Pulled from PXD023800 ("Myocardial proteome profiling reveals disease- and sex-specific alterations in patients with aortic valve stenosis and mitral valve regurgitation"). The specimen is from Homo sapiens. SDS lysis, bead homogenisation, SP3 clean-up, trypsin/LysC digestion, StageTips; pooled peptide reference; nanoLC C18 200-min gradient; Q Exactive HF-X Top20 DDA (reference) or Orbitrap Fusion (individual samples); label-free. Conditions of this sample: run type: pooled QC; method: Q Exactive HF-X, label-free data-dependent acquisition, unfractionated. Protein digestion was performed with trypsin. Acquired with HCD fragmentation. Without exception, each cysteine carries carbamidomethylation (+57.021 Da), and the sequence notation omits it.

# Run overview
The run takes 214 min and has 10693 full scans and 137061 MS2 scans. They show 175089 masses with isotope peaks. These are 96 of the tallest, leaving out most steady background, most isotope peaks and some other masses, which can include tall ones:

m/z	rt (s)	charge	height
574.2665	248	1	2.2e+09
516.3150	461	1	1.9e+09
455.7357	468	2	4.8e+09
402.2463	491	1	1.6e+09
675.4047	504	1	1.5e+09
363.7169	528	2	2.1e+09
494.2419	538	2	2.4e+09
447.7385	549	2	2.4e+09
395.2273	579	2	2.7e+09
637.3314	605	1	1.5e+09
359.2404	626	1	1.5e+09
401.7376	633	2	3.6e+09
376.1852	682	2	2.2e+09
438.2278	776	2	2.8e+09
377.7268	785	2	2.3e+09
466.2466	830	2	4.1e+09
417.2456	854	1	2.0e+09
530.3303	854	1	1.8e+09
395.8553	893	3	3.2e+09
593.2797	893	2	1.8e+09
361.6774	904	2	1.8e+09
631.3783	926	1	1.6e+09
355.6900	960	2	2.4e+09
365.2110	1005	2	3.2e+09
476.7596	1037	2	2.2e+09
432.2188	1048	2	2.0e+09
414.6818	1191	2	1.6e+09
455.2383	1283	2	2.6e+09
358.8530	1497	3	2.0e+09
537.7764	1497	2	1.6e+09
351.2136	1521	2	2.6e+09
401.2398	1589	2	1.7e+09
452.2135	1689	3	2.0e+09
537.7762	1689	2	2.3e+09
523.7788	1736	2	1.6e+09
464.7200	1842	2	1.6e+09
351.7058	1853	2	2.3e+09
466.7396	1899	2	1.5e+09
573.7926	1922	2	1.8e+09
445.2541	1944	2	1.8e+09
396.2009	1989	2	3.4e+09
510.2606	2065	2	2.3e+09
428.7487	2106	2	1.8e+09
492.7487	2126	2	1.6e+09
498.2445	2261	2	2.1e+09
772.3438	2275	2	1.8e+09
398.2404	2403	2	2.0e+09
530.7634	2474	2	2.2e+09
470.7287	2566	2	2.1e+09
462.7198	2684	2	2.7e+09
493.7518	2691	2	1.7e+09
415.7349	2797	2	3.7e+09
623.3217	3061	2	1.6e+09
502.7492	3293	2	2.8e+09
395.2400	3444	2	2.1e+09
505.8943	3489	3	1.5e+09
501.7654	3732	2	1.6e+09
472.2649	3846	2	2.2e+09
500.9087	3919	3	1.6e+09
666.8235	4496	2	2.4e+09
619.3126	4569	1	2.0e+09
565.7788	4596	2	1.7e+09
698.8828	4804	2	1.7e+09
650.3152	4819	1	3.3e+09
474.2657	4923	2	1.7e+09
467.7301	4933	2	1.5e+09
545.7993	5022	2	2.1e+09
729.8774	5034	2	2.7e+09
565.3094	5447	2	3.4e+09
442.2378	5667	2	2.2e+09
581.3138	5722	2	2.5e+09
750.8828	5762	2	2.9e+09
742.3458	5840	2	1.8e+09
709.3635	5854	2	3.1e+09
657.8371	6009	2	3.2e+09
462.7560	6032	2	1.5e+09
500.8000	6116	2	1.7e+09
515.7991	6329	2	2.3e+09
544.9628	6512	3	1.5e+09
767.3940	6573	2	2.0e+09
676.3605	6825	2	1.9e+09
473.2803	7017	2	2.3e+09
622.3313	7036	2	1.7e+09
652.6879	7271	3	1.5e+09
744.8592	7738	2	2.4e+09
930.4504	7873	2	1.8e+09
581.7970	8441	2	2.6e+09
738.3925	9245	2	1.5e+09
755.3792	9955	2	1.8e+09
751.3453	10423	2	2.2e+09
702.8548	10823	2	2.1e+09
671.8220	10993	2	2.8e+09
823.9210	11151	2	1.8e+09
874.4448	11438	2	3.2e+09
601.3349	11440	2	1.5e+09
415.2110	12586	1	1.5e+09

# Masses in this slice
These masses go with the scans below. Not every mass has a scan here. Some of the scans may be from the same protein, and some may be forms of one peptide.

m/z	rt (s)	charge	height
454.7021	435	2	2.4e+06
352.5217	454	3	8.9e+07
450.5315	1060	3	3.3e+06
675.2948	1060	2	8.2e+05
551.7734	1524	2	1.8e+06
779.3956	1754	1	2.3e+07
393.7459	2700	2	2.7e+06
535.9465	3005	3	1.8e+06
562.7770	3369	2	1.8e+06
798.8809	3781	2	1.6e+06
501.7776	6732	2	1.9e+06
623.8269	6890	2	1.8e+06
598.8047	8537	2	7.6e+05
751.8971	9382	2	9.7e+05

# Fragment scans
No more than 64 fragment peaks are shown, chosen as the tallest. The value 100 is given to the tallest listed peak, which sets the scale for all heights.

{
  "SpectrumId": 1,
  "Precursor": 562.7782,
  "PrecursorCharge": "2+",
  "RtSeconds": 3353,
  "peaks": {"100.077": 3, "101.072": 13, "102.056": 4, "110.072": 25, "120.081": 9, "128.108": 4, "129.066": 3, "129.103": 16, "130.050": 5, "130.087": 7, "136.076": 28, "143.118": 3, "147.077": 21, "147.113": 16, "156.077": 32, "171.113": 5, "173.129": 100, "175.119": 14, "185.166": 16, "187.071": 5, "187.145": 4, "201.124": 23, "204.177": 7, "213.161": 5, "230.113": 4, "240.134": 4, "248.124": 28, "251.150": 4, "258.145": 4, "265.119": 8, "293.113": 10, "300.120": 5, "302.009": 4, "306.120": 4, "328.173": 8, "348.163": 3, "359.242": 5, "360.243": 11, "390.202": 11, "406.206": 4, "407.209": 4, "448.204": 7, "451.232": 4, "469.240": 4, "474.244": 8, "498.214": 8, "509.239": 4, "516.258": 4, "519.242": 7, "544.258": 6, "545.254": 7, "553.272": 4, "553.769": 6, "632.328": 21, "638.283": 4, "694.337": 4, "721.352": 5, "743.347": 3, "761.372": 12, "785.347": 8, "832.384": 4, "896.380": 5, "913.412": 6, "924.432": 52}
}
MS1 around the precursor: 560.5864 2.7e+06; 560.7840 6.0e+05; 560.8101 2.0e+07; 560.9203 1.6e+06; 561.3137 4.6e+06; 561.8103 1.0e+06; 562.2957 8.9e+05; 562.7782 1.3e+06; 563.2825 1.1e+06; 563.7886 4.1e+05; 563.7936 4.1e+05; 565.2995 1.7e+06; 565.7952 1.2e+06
Peak identities: {"y1": 147.113, "y3": 390.202, "y4": 519.242, "y5": 632.328, "y6": 761.372, "y7": 924.432, "b2": 201.124, "y1-18": 129.103, "y1-17": 130.087, "y2-18": 258.145, "a2": 173.129, "p-18(2+)": 553.769, "int(YE-28)": 265.119, "int(YE)": 293.113, "E immonium": 102.056, "Y immonium": 136.076}
Top hit: TVYELENEK - very high
Source protein: Filamin-A-interacting protein 1 (FILIP1, Q7Z7B0)
Looks chimeric with: LVQFETNM(ox)K (2+), giving b2 213.161, y4 509.239, y5 638.283, y6 785.347, y7 913.412

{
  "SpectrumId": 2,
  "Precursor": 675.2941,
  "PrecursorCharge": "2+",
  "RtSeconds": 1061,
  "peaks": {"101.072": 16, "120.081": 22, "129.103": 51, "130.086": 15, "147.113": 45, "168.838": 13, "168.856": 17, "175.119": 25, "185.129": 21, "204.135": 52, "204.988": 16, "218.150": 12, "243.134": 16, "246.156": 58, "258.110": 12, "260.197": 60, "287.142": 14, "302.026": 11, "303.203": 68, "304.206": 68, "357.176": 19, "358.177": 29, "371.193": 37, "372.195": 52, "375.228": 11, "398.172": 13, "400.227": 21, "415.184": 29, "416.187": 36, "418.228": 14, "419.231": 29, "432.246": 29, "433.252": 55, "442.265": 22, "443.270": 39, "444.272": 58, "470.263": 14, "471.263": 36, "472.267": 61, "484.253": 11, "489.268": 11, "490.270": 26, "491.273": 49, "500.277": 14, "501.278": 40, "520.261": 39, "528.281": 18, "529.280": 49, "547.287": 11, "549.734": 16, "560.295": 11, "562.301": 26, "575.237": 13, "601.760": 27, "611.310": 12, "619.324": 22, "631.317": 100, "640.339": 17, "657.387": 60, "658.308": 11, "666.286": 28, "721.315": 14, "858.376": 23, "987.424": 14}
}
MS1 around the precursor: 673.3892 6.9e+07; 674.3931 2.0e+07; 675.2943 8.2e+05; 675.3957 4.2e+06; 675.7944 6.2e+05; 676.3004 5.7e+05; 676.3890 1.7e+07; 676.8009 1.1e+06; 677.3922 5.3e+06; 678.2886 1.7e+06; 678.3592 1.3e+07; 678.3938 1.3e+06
Peak identities: {"y1": 147.113, "y2": 218.150, "y6": 721.315, "y7": 858.376, "y8": 987.424, "y10(2+)": 601.760, "y1-18": 129.103, "y1-17": 130.086, "y9-17(2+)": 549.734, "p-18(2+)": 666.286, "Q immonium": 101.072, "F immonium": 120.081}
Top hit: FSQEHEEMNAK - high
Source protein: Filamin-A-interacting protein 1 (FILIP1, Q7Z7B0)

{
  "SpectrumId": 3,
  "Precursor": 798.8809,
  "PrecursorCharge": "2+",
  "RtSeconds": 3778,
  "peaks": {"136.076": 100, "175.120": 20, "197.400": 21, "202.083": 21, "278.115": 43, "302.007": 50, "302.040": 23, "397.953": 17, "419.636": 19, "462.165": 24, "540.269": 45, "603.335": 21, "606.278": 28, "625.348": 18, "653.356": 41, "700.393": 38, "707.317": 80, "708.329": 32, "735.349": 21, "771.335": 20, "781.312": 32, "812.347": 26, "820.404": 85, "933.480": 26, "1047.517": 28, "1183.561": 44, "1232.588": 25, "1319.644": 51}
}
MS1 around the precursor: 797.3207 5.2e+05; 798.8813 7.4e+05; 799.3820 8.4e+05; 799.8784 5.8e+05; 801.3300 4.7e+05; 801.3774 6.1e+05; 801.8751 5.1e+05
Peak identities: {"y5": 606.278, "y6": 707.317, "y7": 820.404, "y8": 933.480, "y9": 1047.517, "y11": 1232.588, "y12": 1319.644, "b2": 278.115, "y13-18(2+)": 708.329, "b4-17": 462.165, "int(NS)": 202.083, "Y immonium": 136.076}
Top hit: YNSNANIITTEDNK - very high
Source protein: Filamin-A-interacting protein 1 (FILIP1, Q7Z7B0)

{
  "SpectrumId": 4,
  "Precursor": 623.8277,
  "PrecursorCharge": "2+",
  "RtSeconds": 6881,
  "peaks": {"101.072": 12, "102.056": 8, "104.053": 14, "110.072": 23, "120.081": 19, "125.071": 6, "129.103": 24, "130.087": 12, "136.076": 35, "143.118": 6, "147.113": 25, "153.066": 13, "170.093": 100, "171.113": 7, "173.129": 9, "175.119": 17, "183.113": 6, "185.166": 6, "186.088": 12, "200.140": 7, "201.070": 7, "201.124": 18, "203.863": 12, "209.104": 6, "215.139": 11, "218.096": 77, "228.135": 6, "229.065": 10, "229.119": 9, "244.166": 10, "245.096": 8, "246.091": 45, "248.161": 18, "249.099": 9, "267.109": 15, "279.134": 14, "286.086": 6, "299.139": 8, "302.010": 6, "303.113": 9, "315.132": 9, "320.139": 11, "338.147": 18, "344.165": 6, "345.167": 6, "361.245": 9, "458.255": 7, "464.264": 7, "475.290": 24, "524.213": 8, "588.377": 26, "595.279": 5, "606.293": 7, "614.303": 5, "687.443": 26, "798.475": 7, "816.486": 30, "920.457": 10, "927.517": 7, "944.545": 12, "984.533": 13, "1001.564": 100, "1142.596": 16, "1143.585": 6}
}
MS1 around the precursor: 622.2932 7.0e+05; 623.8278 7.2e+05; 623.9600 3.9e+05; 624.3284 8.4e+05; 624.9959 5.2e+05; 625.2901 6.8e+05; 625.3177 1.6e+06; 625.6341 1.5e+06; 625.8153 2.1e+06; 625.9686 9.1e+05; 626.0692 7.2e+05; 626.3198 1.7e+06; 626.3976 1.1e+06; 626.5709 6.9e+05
Peak identities: {"y1": 147.113, "y2": 248.161, "y3": 361.245, "y4": 475.290, "y5": 588.377, "y6": 687.443, "y7": 816.486, "y8": 944.545, "y9": 1001.564, "b2": 246.091, "b3": 303.113, "y1-18": 129.103, "y1-17": 130.087, "y7-18": 798.475, "y8-17": 927.517, "y8-17(2+)": 464.264, "y9-17": 984.533, "b2-17": 229.065, "b3-17": 286.086, "a2": 218.096, "int(GQ)": 186.088, "int(LN-28)": 200.140, "int(EV-28)": 201.124, "int(LT)": 215.139, "int(LN)": 228.135, "int(EV)": 229.119, "int(GQE)": 315.132, "Q immonium": 101.072, "E immonium": 102.056, "M immonium": 104.053}
Top hit: NMGQEVLNLTK - very high
Source protein: Filamin-A-interacting protein 1 (FILIP1, Q7Z7B0)

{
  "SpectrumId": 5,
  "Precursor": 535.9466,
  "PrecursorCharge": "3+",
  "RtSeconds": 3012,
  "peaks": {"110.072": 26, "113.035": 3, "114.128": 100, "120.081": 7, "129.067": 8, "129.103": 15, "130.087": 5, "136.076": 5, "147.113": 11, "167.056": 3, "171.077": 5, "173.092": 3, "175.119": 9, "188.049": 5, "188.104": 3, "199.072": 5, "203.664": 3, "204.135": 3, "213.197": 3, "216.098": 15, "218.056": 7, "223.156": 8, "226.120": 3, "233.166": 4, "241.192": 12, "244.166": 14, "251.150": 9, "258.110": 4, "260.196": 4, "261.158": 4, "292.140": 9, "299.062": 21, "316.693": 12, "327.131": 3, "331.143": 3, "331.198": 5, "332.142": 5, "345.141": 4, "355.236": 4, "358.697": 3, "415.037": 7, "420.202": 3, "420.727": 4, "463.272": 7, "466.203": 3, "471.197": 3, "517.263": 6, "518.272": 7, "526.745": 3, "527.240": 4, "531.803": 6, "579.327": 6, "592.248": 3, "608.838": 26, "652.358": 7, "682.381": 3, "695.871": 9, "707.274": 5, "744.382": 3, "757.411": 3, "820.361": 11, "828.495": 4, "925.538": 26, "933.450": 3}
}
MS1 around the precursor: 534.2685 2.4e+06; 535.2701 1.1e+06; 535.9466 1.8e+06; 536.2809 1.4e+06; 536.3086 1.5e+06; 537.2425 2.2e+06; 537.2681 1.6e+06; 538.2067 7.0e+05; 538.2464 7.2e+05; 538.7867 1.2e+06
Peak identities: {"y1": 147.113, "y2": 244.166, "y3": 331.198, "y9": 925.538, "y9(2+)": 463.272, "y10(2+)": 531.803, "y12(2+)": 608.838, "y13(2+)": 652.358, "y14(2+)": 695.871, "b2": 216.098, "y1-18": 129.103, "y1-17": 130.087, "y15-17(2+)": 744.382, "b2-17": 199.072, "a2": 188.104, "int(PGH)": 292.140, "H immonium": 110.072}
Top hit: TNSSPGHPGEVVLSPK - very high
Source protein: Filamin-A-interacting protein 1 (FILIP1, Q7Z7B0)

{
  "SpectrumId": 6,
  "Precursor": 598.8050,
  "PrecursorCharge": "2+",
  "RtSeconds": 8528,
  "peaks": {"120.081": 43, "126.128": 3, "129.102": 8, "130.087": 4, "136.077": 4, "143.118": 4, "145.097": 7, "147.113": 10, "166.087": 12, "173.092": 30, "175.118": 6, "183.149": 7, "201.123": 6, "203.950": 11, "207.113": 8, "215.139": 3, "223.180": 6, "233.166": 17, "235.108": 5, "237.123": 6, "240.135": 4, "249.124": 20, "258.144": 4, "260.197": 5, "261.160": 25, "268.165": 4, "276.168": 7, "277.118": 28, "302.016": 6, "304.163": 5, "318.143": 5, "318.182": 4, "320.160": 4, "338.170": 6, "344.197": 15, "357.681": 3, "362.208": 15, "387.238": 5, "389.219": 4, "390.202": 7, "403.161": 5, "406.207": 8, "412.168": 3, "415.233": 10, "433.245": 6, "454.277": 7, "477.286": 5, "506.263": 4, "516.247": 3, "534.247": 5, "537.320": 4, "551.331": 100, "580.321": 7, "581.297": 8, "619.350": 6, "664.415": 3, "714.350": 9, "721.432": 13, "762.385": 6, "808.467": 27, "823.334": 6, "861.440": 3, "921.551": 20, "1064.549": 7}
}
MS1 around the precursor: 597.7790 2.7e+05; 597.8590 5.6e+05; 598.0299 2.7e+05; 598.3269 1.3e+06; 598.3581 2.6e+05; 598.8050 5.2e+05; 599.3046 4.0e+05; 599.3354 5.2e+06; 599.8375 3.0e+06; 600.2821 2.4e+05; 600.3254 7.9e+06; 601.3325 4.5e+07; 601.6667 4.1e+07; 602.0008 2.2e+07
Peak identities: {"y1": 175.118, "y2": 304.163, "y6": 762.385, "y7": 861.440, "b2": 235.108, "b3-18": 318.143, "a2": 207.113, "F immonium": 120.081}
Top hit: SFTVMLVDER - high
Source protein: Filamin-A-interacting protein 1 (FILIP1, Q7Z7B0)

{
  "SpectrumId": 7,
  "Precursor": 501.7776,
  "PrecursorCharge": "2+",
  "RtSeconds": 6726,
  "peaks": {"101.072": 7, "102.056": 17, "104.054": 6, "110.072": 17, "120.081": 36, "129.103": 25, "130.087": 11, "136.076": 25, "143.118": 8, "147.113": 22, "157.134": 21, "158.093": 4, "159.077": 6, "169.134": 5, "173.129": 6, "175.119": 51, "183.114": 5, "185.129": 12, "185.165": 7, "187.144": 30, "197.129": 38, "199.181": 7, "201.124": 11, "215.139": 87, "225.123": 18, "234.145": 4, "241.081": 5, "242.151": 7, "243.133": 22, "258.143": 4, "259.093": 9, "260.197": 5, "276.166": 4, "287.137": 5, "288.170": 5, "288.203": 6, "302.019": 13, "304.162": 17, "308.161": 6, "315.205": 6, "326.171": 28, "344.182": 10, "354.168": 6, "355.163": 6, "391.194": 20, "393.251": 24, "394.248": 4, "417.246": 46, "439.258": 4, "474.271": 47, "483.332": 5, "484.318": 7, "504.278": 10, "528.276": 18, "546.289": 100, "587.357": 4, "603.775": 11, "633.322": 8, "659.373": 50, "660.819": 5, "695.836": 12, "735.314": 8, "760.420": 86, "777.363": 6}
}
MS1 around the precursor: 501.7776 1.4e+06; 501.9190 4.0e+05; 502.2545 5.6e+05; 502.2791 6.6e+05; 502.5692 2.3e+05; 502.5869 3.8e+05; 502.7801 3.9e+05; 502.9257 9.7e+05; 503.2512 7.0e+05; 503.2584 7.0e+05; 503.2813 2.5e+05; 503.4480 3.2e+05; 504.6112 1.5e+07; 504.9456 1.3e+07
Peak identities: {"y1": 175.119, "y2": 304.162, "y3": 417.246, "y4": 546.289, "y5": 659.373, "y6": 760.420, "b2": 243.133, "b3": 344.182, "y1-17": 158.093, "y2-17": 287.137, "y4-18": 528.276, "b2-18": 225.123, "b3-18": 326.171, "b4-18": 439.258, "a1": 102.056, "a2": 215.139}
Top hit: ELTLEIER - very high
Source protein: Filamin-A-interacting protein 1 (FILIP1, Q7Z7B0)

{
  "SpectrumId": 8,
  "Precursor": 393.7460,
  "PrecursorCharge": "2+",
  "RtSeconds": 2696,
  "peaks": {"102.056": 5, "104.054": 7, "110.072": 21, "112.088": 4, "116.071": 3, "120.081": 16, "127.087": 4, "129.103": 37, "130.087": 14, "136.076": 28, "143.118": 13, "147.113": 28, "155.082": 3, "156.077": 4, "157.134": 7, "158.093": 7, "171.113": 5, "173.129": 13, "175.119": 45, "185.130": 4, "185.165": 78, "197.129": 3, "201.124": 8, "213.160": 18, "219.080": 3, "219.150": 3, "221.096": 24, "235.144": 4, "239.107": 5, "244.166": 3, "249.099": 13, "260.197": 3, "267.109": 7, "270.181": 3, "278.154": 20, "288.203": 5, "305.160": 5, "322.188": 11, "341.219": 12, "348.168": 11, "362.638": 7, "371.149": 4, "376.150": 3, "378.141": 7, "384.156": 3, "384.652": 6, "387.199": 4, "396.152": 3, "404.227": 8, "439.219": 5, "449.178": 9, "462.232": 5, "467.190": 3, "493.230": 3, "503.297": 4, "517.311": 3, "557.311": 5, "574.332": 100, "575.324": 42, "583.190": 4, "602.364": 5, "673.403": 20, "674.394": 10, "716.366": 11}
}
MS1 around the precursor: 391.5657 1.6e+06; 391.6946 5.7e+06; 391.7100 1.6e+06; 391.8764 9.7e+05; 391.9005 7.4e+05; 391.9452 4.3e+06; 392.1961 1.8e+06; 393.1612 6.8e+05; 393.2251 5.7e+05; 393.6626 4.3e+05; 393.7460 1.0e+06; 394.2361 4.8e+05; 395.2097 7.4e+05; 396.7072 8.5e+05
Peak identities: {"y1": 175.119, "y3": 404.227, "y4": 517.311, "y5": 574.332, "y6": 673.403, "b2": 213.160, "b3": 270.181, "y1-17": 158.093, "y3-17": 387.199, "y5-17": 557.311, "a2": 185.165, "R-17 immonium": 112.088}
Top hit: LVGLTQR - high
Source protein: Filamin-A-interacting protein 1 (FILIP1, Q7Z7B0)

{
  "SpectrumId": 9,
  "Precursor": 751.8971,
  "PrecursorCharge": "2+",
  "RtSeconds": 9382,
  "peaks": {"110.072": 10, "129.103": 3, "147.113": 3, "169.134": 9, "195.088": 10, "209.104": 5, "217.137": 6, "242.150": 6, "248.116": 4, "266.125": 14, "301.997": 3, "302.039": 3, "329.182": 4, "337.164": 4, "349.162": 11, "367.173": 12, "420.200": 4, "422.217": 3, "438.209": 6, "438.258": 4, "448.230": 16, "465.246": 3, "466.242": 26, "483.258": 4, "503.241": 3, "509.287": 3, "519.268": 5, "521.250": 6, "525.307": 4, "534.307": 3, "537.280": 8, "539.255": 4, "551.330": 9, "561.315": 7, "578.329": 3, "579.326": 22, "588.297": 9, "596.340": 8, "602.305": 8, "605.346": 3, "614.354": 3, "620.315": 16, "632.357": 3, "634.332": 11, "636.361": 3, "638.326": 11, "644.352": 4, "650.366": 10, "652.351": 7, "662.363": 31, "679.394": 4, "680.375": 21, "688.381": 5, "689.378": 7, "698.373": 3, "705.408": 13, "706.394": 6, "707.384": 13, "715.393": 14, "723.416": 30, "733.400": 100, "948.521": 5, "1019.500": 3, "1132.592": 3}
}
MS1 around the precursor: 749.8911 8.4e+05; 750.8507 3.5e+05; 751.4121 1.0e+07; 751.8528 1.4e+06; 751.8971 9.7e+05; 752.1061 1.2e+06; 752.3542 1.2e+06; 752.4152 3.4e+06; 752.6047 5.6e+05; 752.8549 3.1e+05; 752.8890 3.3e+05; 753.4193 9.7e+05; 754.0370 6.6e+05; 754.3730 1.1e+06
Peak identities: {"y1": 147.113, "y9": 1019.500, "y10": 1132.592, "b2": 242.150, "y1-18": 129.103}
Top hit: LQQLEVVEGDLMK as its M+1 isotope - very low; alternatively LQQ(deam)LEVVEGDLMK - very low
Source protein: Filamin-A-interacting protein 1 (FILIP1, Q7Z7B0), if the peptide is right

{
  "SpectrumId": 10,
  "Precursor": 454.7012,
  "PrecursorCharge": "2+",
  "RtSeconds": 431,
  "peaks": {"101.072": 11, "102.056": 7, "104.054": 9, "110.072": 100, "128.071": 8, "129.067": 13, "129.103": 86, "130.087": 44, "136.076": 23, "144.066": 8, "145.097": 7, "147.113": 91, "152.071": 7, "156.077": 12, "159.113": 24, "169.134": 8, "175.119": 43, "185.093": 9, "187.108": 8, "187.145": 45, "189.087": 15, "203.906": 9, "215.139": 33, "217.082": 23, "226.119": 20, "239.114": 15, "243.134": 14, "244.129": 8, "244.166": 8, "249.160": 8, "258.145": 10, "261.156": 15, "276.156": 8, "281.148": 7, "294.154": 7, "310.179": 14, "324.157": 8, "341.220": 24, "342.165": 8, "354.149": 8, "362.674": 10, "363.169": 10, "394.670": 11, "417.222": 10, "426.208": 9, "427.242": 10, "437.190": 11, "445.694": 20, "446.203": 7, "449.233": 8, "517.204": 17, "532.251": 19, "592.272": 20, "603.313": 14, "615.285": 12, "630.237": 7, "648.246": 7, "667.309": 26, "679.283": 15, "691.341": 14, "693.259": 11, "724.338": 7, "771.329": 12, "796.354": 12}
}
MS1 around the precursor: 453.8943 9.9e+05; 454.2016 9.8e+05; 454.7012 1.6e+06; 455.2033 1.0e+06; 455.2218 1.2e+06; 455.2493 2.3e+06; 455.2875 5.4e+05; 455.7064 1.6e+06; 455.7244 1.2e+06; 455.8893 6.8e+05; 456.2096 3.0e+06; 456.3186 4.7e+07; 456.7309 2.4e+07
Peak identities: {"y1": 147.113, "y2": 261.156, "y6": 771.329, "b2": 239.114, "b4": 517.204, "b5": 648.246, "y1-18": 129.103, "y1-17": 130.087, "y2-17": 244.129, "b5-18": 630.237, "p-18(2+)": 445.694, "M immonium": 104.054, "H immonium": 110.072, "Y immonium": 136.076}
Top hit: HTDYMNK - very high
Source protein: Filamin-A-interacting protein 1 (FILIP1, Q7Z7B0)

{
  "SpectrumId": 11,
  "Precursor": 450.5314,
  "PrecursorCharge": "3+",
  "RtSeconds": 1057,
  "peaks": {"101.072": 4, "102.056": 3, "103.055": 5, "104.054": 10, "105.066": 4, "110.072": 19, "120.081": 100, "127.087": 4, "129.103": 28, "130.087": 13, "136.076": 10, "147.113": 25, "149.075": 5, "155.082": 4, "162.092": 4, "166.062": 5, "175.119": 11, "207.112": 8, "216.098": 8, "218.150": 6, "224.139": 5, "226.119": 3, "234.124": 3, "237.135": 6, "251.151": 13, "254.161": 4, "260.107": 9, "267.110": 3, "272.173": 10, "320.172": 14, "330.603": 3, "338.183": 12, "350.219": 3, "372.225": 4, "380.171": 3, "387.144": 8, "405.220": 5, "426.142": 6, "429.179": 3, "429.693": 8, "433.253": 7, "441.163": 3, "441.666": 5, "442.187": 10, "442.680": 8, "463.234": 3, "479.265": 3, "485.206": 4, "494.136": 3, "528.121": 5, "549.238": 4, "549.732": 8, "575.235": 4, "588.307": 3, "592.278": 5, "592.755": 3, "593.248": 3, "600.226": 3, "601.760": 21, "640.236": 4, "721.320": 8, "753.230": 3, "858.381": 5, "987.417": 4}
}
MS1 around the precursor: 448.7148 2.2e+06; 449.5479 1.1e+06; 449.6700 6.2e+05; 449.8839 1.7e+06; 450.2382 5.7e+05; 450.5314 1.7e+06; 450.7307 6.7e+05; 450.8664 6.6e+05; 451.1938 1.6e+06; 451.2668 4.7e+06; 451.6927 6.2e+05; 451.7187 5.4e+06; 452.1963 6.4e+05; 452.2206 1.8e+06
Same neutral mass as scan 2, at another charge and at about the same time. Shared peaks include scan 2's y1, y2, y6, y7, y8 and y10(2+).
Peak identities: {"y1": 147.113, "y2": 218.150, "y4": 463.234, "y5": 592.278, "y6": 721.320, "y7": 858.381, "y7(2+)": 429.693, "y8": 987.417, "y10(2+)": 601.760, "y1-18": 129.103, "y1-17": 130.087, "y8-18(2+)": 485.206, "y9-18(2+)": 549.238, "y9-17(2+)": 549.732, "y10-18(2+)": 592.755, "y10-17(2+)": 593.248, "a2": 207.112, "int(SQ)": 216.098, "int(EH)": 267.110, "Q immonium": 101.072, "E immonium": 102.056, "M immonium": 104.054, "H immonium": 110.072, "F immonium": 120.081}
Top hit: FSQEHEEMNAK - very high
Source protein: Filamin-A-interacting protein 1 (FILIP1, Q7Z7B0)

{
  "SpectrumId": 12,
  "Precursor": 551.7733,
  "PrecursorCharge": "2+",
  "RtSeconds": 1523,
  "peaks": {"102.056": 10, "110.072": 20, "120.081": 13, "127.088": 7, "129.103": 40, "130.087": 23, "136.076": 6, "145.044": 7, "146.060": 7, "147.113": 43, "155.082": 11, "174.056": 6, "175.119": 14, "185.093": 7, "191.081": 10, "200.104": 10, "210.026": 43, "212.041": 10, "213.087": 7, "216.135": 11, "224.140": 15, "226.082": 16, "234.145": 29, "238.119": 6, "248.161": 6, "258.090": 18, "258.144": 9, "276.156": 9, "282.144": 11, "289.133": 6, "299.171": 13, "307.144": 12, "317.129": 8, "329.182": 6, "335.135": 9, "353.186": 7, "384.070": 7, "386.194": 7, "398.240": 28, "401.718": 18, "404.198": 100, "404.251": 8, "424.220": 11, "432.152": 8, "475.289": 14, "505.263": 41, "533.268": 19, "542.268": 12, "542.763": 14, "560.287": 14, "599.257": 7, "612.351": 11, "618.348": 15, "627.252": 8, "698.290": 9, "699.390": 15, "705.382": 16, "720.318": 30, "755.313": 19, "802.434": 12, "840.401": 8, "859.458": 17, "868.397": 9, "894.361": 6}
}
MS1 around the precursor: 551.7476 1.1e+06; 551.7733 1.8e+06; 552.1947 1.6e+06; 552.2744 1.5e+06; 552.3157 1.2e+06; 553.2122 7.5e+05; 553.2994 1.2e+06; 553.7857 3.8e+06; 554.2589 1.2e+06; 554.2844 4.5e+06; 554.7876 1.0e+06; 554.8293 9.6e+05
Peak identities: {"y1": 147.113, "y2": 276.156, "y4": 505.263, "y5": 618.348, "y6": 705.382, "y7": 802.434, "y7(2+)": 401.718, "y8": 859.458, "y1-18": 129.103, "y1-17": 130.087, "y2-18": 258.144, "b2-18": 226.082, "a1": 102.056, "p-18(2+)": 542.763}
Top hit: ENGPSITQEK - very high
Source protein: Filamin-A-interacting protein 1 (FILIP1, Q7Z7B0)

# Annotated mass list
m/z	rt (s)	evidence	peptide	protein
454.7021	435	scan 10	HTDYMNK	FILIP1
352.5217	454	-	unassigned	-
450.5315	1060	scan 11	FSQEHEEMNAK	FILIP1
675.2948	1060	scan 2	FSQEHEEMNAK	FILIP1
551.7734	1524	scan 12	ENGPSITQEK	FILIP1
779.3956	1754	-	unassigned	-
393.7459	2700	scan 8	LVGLTQR	FILIP1
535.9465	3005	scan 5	TNSSPGHPGEVVLSPK	FILIP1
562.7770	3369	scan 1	TVYELENEK	FILIP1
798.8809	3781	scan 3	YNSNANIITTEDNK	FILIP1
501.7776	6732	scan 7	ELTLEIER	FILIP1
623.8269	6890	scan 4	NMGQEVLNLTK	FILIP1
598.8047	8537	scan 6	SFTVMLVDER	FILIP1
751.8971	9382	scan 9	LQQLEVVEGDLMK as its M+1 isotope (only a guess)	FILIP1, if the peptide is right

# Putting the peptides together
- Scans 1, 2, 3, 4, 5, 6, 7, 8, 10, 11 and 12: 10 peptides of Filamin-A-interacting protein 1 (FILIP1, Q7Z7B0). These scans cover residues 179-187, 190-196, 310-320, 335-341, 503-512, 631-638, 764-774, 877-886, 890-905 and 1053-1066 of its 1213 residues. Scan 9 may belong here too.